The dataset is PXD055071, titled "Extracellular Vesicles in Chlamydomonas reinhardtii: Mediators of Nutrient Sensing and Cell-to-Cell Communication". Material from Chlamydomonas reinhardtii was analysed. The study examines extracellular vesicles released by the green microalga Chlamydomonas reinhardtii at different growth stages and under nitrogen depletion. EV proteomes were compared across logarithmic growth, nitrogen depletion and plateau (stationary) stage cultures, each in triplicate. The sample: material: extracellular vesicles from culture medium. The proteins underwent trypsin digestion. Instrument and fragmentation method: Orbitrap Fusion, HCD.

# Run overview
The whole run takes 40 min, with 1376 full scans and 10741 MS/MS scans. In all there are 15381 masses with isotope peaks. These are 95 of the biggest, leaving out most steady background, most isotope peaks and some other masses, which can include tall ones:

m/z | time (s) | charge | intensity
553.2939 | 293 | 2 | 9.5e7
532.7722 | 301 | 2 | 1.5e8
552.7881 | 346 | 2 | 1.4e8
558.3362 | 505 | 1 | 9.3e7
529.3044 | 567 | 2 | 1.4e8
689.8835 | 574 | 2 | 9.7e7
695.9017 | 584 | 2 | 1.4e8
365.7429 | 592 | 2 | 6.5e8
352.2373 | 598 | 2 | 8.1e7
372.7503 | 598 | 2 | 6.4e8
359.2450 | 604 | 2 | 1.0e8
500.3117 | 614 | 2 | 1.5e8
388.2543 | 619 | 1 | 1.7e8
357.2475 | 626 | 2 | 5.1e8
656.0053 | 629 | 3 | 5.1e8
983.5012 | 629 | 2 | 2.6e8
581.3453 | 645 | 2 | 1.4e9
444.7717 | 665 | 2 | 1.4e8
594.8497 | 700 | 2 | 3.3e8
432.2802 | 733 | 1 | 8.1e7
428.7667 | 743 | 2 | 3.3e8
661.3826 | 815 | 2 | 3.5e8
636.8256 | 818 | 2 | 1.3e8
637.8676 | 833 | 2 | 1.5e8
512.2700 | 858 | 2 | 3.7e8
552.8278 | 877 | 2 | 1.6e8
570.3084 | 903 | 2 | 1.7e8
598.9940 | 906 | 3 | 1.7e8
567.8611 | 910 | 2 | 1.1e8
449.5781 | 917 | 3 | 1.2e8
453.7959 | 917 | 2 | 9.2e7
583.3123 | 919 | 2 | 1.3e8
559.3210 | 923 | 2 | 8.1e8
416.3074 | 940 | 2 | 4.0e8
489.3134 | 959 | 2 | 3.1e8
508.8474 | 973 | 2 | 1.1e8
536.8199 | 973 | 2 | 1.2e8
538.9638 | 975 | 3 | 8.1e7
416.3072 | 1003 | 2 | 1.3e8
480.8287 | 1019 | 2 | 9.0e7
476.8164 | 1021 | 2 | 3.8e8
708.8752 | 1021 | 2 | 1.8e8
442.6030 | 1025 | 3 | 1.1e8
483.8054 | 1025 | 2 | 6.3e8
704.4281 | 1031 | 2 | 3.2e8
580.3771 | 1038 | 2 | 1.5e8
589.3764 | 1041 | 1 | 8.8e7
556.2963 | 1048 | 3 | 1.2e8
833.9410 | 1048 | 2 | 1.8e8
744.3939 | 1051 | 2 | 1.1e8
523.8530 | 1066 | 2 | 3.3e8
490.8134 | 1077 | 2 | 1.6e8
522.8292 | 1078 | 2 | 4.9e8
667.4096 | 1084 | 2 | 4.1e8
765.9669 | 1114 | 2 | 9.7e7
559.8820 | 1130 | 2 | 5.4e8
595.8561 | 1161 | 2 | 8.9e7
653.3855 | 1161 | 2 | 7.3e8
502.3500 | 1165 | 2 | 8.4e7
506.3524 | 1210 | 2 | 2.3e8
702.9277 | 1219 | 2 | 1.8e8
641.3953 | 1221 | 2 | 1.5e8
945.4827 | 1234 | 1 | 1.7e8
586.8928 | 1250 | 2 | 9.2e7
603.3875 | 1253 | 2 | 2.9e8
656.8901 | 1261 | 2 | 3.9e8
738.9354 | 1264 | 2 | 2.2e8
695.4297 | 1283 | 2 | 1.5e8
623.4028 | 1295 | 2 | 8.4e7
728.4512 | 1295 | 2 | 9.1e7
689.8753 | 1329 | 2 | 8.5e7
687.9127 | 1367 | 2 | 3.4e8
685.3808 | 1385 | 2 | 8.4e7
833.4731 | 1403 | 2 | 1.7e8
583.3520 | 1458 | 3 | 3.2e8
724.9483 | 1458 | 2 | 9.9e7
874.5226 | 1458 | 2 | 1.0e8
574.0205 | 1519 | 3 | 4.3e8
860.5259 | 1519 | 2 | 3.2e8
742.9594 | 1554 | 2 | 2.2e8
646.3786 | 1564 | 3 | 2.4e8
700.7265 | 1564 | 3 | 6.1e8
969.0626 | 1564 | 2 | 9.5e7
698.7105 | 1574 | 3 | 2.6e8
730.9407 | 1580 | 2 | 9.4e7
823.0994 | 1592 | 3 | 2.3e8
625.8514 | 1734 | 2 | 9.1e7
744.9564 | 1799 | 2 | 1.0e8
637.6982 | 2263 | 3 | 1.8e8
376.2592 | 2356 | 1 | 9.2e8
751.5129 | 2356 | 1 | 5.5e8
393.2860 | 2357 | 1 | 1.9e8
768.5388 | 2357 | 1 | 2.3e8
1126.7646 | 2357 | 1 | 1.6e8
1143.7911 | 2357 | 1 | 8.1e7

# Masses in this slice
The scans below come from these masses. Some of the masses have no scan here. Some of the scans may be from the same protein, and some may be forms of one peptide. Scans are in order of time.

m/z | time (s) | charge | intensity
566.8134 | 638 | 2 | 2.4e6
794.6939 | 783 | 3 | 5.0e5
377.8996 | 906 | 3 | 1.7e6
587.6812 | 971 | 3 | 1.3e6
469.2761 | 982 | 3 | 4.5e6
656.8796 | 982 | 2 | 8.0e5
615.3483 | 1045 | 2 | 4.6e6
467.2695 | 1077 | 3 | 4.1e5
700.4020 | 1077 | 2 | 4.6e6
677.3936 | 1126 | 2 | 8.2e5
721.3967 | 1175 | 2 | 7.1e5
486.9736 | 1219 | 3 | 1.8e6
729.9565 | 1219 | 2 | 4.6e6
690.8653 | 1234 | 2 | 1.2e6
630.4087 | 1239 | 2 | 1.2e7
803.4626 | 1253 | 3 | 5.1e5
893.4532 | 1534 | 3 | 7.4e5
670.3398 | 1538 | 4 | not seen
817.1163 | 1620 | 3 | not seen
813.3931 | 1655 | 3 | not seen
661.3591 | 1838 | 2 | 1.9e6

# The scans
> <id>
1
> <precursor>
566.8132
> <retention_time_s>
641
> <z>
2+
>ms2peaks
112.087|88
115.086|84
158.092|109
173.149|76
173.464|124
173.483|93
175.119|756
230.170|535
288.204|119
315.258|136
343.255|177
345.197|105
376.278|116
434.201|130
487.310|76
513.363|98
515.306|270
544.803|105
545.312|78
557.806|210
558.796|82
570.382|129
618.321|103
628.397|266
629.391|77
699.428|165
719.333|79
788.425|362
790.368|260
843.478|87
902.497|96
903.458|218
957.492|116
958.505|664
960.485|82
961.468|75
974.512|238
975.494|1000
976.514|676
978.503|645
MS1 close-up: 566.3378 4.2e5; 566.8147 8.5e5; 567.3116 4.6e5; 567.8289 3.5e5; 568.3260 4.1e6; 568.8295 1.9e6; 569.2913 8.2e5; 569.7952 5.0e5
Leading candidate: [TMT6plex]-DGIITNDR (more likely than not, 70%)
From: RNA-splicing ligase RtcB homolog (CHLREDRAFT_139581, A8JC00), if the peptide is right
Matched peaks: y1 175.12; b7 958.51; intact tag 230.17; y7 788.43; b3 515.31; precursor-H2O²⁺ 557.81; y1-NH3 158.09; b1 345.20; y5 618.32; imm R-NH3 112.09; b6 843.48; a3 487.31

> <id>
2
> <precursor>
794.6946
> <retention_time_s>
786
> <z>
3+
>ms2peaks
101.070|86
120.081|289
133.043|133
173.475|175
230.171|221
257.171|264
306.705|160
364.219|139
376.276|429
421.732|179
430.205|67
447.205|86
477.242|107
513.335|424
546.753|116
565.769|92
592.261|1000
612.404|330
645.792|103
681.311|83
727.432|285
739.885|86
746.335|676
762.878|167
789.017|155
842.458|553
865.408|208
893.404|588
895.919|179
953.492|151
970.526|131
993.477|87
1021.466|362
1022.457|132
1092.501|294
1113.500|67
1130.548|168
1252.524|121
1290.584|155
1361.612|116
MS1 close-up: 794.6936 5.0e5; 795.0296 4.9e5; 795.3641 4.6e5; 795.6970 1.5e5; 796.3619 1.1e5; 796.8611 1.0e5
Leading candidate: [TMT6plex]-C[Carbamidomethyl]SDPGFQAC[Carbamidomethyl]C[Carbamidomethyl]QN[Deamidated]DVHK[TMT6plex] (almost certain, 99%)
From: Pherophorin domain-containing protein (CHLRE_24g755997v5, A0A2K3CN56)
Matched peaks: b3 592.26; b5 746.34; b6 893.40; y5 842.46; y1 376.28; y2 513.34; b7 1021.47; y3 612.40; b8 1092.50; imm F 120.08; y4 727.43; y2²⁺ 257.17; intact tag 230.17; a6 865.41; y13²⁺ 895.92; y5²⁺ 421.73; y7 1130.55; y3²⁺ 306.71; y8 1290.58; precursor-NH3³⁺ 789.02; y6-NH3 953.49; y4²⁺ 364.22; imm C(cam) 133.04; b9 1252.52; y9 1361.61; y8²⁺ 645.79; imm Q 101.07; y9²⁺ 681.31

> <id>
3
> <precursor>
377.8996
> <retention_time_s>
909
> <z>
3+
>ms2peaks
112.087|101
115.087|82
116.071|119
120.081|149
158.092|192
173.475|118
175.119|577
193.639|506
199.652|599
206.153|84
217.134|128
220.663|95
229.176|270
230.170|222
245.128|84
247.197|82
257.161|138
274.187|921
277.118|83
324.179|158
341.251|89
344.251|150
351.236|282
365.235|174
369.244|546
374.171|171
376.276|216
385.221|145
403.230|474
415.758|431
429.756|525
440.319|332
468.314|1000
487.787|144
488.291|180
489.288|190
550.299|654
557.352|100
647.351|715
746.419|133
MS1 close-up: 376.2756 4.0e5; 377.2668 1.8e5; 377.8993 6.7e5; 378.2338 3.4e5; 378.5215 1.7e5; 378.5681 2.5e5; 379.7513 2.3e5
Leading candidate: [TMT6plex]-RVPFEVR (almost certain, 99%)
From: peptidylprolyl isomerase (CHLRE_03g189800v5, A8IRU6)
Matched peaks: b2-NH3 468.31; y2 274.19; y5 647.35; y4 550.30; y1 175.12; b5²⁺ 429.76; b1²⁺ 193.64; y3 403.23; intact tag 230.17; y1-NH3 158.09; b4²⁺ 365.24; int. PFE 374.17; y5²⁺ 324.18; imm F 120.08; y3-H2O 385.22; y2-NH3 257.16; y6 746.42; int. PF-CO 217.13; imm R-NH3 112.09; int. PF 245.13; int. FE 277.12

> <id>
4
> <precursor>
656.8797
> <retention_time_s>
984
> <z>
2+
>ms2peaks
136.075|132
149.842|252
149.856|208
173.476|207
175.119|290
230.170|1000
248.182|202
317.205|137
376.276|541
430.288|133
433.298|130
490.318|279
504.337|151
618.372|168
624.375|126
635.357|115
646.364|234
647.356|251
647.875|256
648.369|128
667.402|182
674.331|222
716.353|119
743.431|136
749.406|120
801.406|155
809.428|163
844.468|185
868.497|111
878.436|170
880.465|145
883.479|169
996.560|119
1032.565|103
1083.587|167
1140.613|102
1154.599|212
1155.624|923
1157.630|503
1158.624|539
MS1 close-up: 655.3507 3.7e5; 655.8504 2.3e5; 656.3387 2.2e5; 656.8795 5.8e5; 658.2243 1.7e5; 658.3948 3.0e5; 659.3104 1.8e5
Leading candidate: [TMT6plex]-SLSEYAGK[TMT6plex] (almost certain, 99%)
From: Glutathione peroxidase (CHLRE_10g440850v5, A0A2K3DAI1)
Matched peaks: intact tag 230.17; y1 376.28; precursor-H2O²⁺ 647.88; b4 646.36; y4 667.40; y6 883.48; a4 618.37; b5 809.43; y3 504.34; b6 880.47; b1 317.21; b2 430.29; imm Y 136.08; y2 433.30; precursor-NH3²⁺ 648.37; y7 996.56

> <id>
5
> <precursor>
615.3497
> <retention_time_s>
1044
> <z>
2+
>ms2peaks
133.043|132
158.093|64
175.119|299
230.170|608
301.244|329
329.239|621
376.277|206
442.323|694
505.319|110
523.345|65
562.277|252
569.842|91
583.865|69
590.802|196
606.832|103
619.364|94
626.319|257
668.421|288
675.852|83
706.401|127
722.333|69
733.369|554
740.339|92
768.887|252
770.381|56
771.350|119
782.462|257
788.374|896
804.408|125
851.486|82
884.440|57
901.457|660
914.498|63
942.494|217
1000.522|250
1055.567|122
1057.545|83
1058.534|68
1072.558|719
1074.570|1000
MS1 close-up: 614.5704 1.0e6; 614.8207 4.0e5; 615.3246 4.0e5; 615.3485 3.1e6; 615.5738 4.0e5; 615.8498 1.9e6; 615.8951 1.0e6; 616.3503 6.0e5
Leading candidate: [TMT6plex]-VLPENC[Carbamidomethyl]LR (almost certain, 99%)
From: Calcium-transporting ATPase (CHLRE_12g505350v5, A0A2K3D2Z5)
Matched peaks: y6 788.37; b2 442.32; y7 901.46; b1 329.24; intact tag 230.17; a1 301.24; y1 175.12; b4 668.42; b5 782.46; y4 562.28; b6 942.49; imm C(cam) 133.04; y6-NH3 771.35; precursor-NH3²⁺ 606.83; y1-NH3 158.09; a6 914.50

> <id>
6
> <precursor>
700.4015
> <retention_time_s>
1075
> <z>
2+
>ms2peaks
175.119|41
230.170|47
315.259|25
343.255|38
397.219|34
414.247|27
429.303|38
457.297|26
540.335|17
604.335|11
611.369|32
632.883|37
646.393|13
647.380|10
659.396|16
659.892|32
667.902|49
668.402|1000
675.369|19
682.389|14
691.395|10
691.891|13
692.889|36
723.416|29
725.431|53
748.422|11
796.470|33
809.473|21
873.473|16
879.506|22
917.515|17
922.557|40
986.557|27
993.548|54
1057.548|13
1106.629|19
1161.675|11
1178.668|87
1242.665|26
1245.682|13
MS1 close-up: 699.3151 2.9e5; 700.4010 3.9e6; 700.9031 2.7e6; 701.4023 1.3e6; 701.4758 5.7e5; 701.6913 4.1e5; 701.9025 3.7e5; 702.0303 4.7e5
Leading candidate: [TMT6plex]-LNM[Oxidation]APTIPAAR (almost certain, 99%)
From: Small ribosomal subunit protein uS4c (rps4, P48270)
Matched peaks: precursor-CH4SO²⁺ 668.40; y10-CH4SO 993.55; y7 725.43; intact tag 230.17; y1 175.12; b7-CH4SO 922.56; b1 343.26; a2 429.30; y4-NH3 397.22; y8 796.47; b4-CH4SO 611.37; y4 414.25; b7 986.56; b2 457.30; a1 315.26; y9-CH4SO 879.51; b6-CH4SO 809.47; b4 675.37; b3-CH4SO 540.34; b6 873.47; y10 1057.55; precursor-NH3²⁺ 691.89; b3 604.34; a4 647.38; precursor-H2O²⁺ 691.40

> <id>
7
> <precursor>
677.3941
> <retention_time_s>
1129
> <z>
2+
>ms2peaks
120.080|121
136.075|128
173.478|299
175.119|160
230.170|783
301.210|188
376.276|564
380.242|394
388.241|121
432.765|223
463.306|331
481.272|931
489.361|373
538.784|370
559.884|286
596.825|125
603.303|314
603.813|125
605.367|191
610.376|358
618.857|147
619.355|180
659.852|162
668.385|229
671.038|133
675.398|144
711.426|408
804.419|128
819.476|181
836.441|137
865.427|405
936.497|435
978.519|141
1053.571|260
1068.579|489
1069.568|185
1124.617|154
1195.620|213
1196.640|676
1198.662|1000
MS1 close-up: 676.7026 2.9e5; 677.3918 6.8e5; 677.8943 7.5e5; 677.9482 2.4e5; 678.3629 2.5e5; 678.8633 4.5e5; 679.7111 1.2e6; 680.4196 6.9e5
Leading candidate: [TMT6plex]-ASFVTSIIMR (more likely than not, 65%)
From: Uncharacterized protein (CHLRE_03g195100v5, A0A2K3DYM2), if the peptide is right
Matched peaks: intact tag 230.17; y9 1053.57; precursor-H2O²⁺ 668.39; b1 301.21; y7 819.48; y5 619.36; y1 175.12; b2 388.24; imm F 120.08

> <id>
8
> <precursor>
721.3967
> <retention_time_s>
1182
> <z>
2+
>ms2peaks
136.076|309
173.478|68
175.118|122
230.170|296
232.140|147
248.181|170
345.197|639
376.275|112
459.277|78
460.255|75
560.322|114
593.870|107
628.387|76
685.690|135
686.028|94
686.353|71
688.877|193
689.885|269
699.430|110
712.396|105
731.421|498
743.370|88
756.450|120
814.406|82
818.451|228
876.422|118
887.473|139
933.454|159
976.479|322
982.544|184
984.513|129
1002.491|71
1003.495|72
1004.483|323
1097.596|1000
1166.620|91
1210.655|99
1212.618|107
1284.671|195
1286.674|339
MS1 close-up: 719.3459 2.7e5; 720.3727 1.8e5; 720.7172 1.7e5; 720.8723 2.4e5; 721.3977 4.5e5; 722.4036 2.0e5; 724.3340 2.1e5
Leading candidate: [TMT6plex]-N[Deamidated]LGLAGPEVEGR (almost certain, 99%)
From: Pherophorin domain-containing protein (CHLRE_24g755997v5, A0A2K3CN56)
Matched peaks: y11 1097.60; b1 345.20; intact tag 230.17; b8 982.54; y2 232.14; y10 984.51; y1 175.12; b6 756.45; b5 699.43; precursor-H2O²⁺ 712.40; b10 1210.66; y7 743.37; y8 814.41; b4 628.39; y4 460.26; y6 686.35

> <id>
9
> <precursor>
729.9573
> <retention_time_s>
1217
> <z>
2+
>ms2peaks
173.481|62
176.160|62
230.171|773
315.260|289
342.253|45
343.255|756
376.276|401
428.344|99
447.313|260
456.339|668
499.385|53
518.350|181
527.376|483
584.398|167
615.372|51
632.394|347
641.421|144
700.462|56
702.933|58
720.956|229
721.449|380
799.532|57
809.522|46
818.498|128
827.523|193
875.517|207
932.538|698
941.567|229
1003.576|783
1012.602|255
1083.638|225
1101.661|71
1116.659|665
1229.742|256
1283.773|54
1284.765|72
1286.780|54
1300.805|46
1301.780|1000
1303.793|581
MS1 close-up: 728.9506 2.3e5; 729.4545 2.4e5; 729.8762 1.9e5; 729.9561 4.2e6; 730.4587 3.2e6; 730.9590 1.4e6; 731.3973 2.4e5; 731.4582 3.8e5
Leading candidate: [TMT6plex]-LLAGGSVNAAK[TMT6plex] (almost certain, 99%)
From: protein disulfide-isomerase (CHLRE_01g033550v5, A8HQT1)
Matched peaks: y9 1003.58; intact tag 230.17; b1 343.26; y8 932.54; b2 456.34; y10 1116.66; b3 527.38; y1 376.28; precursor-NH3²⁺ 721.45; y4 632.39; a1 315.26; y2 447.31; b9 1012.60; precursor-H2O²⁺ 720.96; b8 941.57; b10 1083.64; y7 875.52; b7 827.52; y3 518.35; b4 584.40; b5 641.42; y6 818.50; a2 428.34; a3 499.39; y4-NH3 615.37

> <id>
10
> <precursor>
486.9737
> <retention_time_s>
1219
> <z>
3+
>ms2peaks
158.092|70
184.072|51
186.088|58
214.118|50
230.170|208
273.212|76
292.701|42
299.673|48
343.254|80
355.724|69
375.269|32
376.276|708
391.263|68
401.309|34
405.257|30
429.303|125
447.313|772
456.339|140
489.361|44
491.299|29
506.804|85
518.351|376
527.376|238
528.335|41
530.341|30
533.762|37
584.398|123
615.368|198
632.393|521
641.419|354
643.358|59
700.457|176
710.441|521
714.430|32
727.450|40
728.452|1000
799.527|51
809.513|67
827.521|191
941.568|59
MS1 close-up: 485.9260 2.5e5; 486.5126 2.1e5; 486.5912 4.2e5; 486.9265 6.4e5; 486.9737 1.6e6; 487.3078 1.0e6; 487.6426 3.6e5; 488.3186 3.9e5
Same neutral mass as scan 9, at another charge and at about the same time. Recurring here: that scan's b4, b5, b7, b8, y1, y2, y3 and y4.
Leading candidate: [TMT6plex]-LLAGGSVNAAK[TMT6plex] (almost certain, 99%)
From: protein disulfide-isomerase (CHLRE_01g033550v5, A8HQT1)
Matched peaks: b6 728.45; y2 447.31; y1 376.28; y4 632.39; b6-H2O 710.44; y3 518.35; b5 641.42; b3 527.38; intact tag 230.17; y4-NH3 615.37; b7 827.52; a6 700.46; b2 456.34; y2-H2O 429.30; b4 584.40; b1 343.25; int. NA-CO 158.09; b7-H2O 809.51; b8 941.57; int. NA 186.09; a7 799.53; int. VN 214.12; y5-NH3 714.43

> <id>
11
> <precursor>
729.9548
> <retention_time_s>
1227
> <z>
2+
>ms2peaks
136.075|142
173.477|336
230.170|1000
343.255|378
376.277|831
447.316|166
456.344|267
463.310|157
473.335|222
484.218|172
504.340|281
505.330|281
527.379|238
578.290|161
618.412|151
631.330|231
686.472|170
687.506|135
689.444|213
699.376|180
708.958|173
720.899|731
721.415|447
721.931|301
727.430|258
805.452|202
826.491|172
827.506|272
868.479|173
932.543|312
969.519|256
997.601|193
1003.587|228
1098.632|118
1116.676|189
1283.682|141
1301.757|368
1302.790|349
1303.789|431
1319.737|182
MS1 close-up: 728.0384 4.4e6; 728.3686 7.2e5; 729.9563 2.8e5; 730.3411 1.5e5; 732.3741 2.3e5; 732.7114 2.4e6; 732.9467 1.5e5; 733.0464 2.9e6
Same neutral mass as scan 10, in a different charge state and at about the same time. Recurring here: scan 10's b1, b2, b3, b7, y1 and y2.
Leading candidate: [TMT6plex]-LLAGGSVNAAK[TMT6plex] (almost certain, 99%)
From: protein disulfide-isomerase (CHLRE_01g033550v5, A8HQT1)
Matched peaks: intact tag 230.17; y1 376.28; b1 343.26; y8 932.54; b7 827.51; b2 456.34; b3 527.38; y9 1003.59; y10 1116.68; y2 447.32; y10-H2O 1098.63

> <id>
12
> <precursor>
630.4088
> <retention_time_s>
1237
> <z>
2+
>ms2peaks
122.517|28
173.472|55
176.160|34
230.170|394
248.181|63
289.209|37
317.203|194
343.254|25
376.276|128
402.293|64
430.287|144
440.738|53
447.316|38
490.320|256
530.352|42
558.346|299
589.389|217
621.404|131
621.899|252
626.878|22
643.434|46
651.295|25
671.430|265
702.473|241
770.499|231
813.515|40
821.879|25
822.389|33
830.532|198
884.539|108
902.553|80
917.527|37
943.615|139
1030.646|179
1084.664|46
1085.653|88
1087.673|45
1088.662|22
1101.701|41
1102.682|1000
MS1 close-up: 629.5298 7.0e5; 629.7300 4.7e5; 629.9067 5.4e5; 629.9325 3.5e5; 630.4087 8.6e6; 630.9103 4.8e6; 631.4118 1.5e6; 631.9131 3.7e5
Leading candidate: [TMT6plex]-SLQLVNK[TMT6plex] (almost certain, 99%)
From: Small ribosomal subunit protein uS4c (rps4, P48270)
Matched peaks: intact tag 230.17; b3 558.35; b4 671.43; y2 490.32; precursor-NH3²⁺ 621.90; y4 702.47; b5 770.50; y3 589.39; y5 830.53; b1 317.20; b2 430.29; y6 943.62; precursor-H2O²⁺ 621.40; y1 376.28; b6 884.54; a2 402.29; a4 643.43; a3 530.35; a1 289.21

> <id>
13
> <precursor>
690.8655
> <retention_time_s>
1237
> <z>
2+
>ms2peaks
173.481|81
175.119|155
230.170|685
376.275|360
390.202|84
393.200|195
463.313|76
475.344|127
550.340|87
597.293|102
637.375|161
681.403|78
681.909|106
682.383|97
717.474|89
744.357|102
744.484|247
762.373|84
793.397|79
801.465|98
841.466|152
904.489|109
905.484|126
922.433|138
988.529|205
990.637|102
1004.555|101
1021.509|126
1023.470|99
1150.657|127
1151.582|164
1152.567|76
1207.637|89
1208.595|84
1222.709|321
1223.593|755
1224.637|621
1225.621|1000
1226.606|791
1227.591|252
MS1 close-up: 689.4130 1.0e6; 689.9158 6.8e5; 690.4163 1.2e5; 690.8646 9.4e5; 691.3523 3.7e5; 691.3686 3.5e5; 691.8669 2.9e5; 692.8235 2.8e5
Leading candidate: [TMT6plex]-M[Dioxidation]FGFSSSK[TMT6plex] (highly likely, 90%)
From: Calcium-transporting ATPase (CHLRE_12g505350v5, A0A2K3D2Z5)
Matched peaks: intact tag 230.17; y1 376.28; y7 988.53; b1 393.20; y4 637.38; y6 841.47; b3 597.29; b4 744.36; y3 550.34; y2 463.31

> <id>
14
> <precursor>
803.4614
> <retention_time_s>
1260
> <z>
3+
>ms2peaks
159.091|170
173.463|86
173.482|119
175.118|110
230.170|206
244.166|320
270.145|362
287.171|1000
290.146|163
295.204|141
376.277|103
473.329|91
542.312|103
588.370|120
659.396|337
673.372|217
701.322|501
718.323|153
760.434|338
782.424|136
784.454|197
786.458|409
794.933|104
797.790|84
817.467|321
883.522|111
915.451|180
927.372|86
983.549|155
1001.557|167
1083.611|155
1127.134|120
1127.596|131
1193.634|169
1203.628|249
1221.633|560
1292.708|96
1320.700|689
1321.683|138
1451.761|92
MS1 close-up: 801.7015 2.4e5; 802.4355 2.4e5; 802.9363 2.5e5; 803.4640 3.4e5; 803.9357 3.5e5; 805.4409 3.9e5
Leading candidate: [TMT6plex]-AIAANNVVLETPPNAD[Carbamidomethyl]K[TMT6plex]R (less likely, 35%)
From: Pherophorin domain-containing protein (CHLRE_24g755997v5, A0A2K3CN56), if the peptide is right
Matched peaks: intact tag 230.17; b6 784.45; y7 1083.61; b7 883.52; y1 175.12; y7²⁺ 542.31; precursor-NH3³⁺ 797.79

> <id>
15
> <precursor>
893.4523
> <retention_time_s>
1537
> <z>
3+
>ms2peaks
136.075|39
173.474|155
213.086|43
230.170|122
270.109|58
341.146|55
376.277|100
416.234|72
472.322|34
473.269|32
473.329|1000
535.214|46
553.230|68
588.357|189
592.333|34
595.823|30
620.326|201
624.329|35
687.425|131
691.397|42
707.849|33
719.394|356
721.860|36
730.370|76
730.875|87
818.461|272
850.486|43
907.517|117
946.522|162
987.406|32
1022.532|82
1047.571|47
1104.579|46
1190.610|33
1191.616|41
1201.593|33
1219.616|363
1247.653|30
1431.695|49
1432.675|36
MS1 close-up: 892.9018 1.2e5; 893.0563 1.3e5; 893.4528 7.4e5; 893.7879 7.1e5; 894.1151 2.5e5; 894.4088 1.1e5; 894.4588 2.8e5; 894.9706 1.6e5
Leading candidate: [TMT6plex]-ADGFVVQTGDPDGPADGYVDPK[TMT6plex] (almost certain, 99%)
From: peptidylprolyl isomerase (CHLRE_03g189800v5, A8IRU6)
Matched peaks: y2 473.33; b10 1219.62; b5 719.39; b6 818.46; b4 620.33; y3 588.36; b7 946.52; y4 687.43; intact tag 230.17; y6 907.52; y1 376.28; y12²⁺ 13C 730.88; y7 1022.53; y12²⁺ 730.37; b2 416.23; int. PDGPAD 553.23; int. GDP 270.11; int. DGPA 341.15; b12 1431.70; b8 1047.57; b9 1104.58; y5 850.49; int. DP 213.09; a5 691.40; a10 1191.62; imm Y 136.08; y12-NH3²⁺ 721.86; y10²⁺ 624.33; a4 592.33; b10-H2O 1201.59; y10 1247.65; y9²⁺ 595.82

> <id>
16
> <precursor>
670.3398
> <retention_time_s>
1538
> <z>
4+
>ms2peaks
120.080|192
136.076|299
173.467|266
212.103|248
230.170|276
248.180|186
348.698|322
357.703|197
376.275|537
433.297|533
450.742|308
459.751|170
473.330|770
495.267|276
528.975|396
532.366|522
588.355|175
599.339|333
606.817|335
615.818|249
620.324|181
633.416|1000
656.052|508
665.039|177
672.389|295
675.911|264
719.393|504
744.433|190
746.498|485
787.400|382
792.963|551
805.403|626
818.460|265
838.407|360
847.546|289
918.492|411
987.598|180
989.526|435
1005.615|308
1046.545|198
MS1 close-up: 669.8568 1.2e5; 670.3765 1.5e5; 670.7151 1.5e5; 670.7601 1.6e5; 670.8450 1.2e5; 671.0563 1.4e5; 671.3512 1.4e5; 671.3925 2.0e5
Same neutral mass as scan 15, in a different charge state and at about the same time. Shared peaks include scan 15's b4, b5, b6, y1, y2 and y3.
Leading candidate: [TMT6plex]-ADGFVVQTGDPDGPADGYVDPK[TMT6plex] (highly likely, 90%)
From: peptidylprolyl isomerase (CHLRE_03g189800v5, A8IRU6)
Matched peaks: y2 473.33; y1 376.28; b5 719.39; imm Y 136.08; intact tag 230.17; b6 818.46; y10-NH3²⁺ 615.82; imm F 120.08; b4 620.32; y3 588.36

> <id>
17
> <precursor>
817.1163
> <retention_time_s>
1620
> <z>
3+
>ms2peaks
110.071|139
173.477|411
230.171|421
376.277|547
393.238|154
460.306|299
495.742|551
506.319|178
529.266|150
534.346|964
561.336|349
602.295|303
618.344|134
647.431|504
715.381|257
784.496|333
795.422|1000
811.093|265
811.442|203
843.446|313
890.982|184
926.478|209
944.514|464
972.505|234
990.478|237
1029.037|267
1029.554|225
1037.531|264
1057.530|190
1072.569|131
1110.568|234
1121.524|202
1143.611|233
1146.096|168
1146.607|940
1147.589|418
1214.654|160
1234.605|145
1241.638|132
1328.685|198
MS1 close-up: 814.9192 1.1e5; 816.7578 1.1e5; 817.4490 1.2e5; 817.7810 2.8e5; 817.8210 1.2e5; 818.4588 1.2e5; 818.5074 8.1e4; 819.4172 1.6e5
Leading candidate: [TMT6plex]-YLYTLC[Carbamidomethyl]VADSDK[TMT6plex]ADK[TMT6plex] (almost certain, 98%)
From: 60S ribosomal protein L38 (CHLRE_07g325746v5, Q8GUQ9)
Matched peaks: y1 376.28; b12²⁺ 944.51; intact tag 230.17; y6²⁺ 561.34; y4²⁺ 460.31; y14²⁺ 1029.04; b14²⁺ 1037.53; y13²⁺ 972.51; precursor-NH3³⁺ 811.44; b9 1328.69; y12²⁺ 890.98; b2 506.32; b1 393.24

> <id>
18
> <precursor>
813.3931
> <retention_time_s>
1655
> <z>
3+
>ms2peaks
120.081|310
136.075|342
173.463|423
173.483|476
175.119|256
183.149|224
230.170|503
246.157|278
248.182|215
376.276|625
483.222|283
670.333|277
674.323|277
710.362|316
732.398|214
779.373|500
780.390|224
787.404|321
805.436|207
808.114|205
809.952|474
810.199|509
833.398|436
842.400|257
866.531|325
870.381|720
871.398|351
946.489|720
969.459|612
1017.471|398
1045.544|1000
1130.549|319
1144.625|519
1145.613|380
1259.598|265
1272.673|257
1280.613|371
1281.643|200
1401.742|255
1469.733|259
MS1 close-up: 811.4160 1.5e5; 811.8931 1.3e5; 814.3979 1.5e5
Leading candidate: [TMT6plex]-TSEYC[Carbamidomethyl]VPIEIN[Deamidated]DINAQDAR (highly likely, 95%)
From: Pherophorin domain-containing protein (CHLRE_24g755997v5, A0A2K3CN56)
Matched peaks: b5 870.38; b6 969.46; intact tag 230.17; y9 1017.47; imm Y 136.08; y7 787.40; y10 1130.55; b4 710.36; y2 246.16; y6 674.32; y11 1259.60; y13 1469.73; a5 842.40; y1 175.12

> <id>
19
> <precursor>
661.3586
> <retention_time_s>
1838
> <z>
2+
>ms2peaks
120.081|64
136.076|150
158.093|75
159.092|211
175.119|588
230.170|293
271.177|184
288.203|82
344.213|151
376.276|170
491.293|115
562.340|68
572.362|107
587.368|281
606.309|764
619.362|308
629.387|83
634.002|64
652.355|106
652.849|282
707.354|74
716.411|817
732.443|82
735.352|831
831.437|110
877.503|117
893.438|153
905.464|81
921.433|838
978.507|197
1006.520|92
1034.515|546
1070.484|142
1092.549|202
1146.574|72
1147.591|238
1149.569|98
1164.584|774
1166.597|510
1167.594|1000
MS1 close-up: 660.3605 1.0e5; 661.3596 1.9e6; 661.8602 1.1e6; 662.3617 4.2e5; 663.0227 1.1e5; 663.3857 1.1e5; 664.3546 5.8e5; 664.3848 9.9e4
Leading candidate: [TMT6plex]-NFDEWILR (almost certain, 99%)
From: Adrenodoxin reductase (EZY10, A2PZC1)
Matched peaks: b5 921.43; b4 735.35; y5 716.41; b3 606.31; y1 175.12; b6 1034.52; intact tag 230.17; precursor-NH3²⁺ 652.85; y4 587.37; b7 1147.59; imm W 159.09; y7 978.51; y2-NH3 271.18; a5 893.44; b1 344.21; y6 831.44; precursor-H2O²⁺ 652.36; a6 1006.52; y2 288.20; y1-NH3 158.09; a4 707.35; imm F 120.08

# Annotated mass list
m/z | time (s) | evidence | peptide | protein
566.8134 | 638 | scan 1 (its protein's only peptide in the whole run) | [TMT6plex]-DGIITNDR (uncertain) | CHLREDRAFT_139581, if the peptide is right (rests on one peptide)
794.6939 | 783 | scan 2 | [TMT6plex]-C[Carbamidomethyl]SDPGFQAC[Carbamidomethyl]C[Carbamidomethyl]QN[Deamidated]DVHK[TMT6plex] | Pherophorin domain-containing protein (A0A2K3CN56)
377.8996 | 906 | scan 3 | [TMT6plex]-RVPFEVR | peptidylprolyl isomerase (A8IRU6)
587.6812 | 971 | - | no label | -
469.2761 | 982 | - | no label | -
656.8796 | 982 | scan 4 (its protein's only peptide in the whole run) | [TMT6plex]-SLSEYAGK[TMT6plex] | Glutathione peroxidase (A0A2K3DAI1) (rests on one peptide)
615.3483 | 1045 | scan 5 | [TMT6plex]-VLPENC[Carbamidomethyl]LR | Calcium-transporting ATPase (A0A2K3D2Z5)
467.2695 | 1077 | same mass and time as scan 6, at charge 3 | [TMT6plex]-LNM[Oxidation]APTIPAAR | rps4
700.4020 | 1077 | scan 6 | [TMT6plex]-LNM[Oxidation]APTIPAAR | rps4
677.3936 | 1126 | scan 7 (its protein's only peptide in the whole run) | [TMT6plex]-ASFVTSIIMR (uncertain) | Uncharacterized protein (A0A2K3DYM2), if the peptide is right (rests on one peptide)
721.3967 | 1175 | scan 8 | [TMT6plex]-N[Deamidated]LGLAGPEVEGR | Pherophorin domain-containing protein (A0A2K3CN56)
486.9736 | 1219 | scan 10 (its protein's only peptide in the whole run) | [TMT6plex]-LLAGGSVNAAK[TMT6plex] | protein disulfide-isomerase (A8HQT1) (rests on one peptide)
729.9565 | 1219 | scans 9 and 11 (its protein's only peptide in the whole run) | [TMT6plex]-LLAGGSVNAAK[TMT6plex] | protein disulfide-isomerase (A8HQT1) (rests on one peptide)
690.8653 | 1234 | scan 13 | [TMT6plex]-M[Dioxidation]FGFSSSK[TMT6plex] | Calcium-transporting ATPase (A0A2K3D2Z5)
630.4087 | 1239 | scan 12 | [TMT6plex]-SLQLVNK[TMT6plex] | rps4
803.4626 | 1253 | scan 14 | [TMT6plex]-AIAANNVVLETPPNAD[Carbamidomethyl]K[TMT6plex]R (only a guess) | Pherophorin domain-containing protein (A0A2K3CN56), if the peptide is right
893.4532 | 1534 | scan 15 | [TMT6plex]-ADGFVVQTGDPDGPADGYVDPK[TMT6plex] | peptidylprolyl isomerase (A8IRU6)
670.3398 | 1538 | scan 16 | [TMT6plex]-ADGFVVQTGDPDGPADGYVDPK[TMT6plex] | peptidylprolyl isomerase (A8IRU6)
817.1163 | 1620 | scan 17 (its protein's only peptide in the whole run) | [TMT6plex]-YLYTLC[Carbamidomethyl]VADSDK[TMT6plex]ADK[TMT6plex] | 60S ribosomal protein L38 (Q8GUQ9) (rests on one peptide)
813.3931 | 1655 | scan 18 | [TMT6plex]-TSEYC[Carbamidomethyl]VPIEIN[Deamidated]DINAQDAR | Pherophorin domain-containing protein (A0A2K3CN56)
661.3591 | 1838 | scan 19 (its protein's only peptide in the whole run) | [TMT6plex]-NFDEWILR | EZY10 (rests on one peptide)

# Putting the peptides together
- Scans 2, 8 and 18: 3 peptides of Pherophorin domain-containing protein (CHLRE_24g755997v5, A0A2K3CN56). These scans cover residues 123-138, 185-196 and 510-528 of its 648 residues. Scan 14 may belong here too.
- Scans 3, 15 and 16: 2 peptides of peptidylprolyl isomerase (CHLRE_03g189800v5, A8IRU6). These scans cover residues 272-293 and 299-305 of its 413 residues.
- Scans 5 and 13: 2 peptides of Calcium-transporting ATPase (CHLRE_12g505350v5, A0A2K3D2Z5). These scans cover residues 473-480 and 1062-1069 of its 1127 residues.
- Scans 6 and 12: 2 peptides of Small ribosomal subunit protein uS4c (rps4, P48270). These scans cover residues 119-129 and 165-171 of its 257 residues.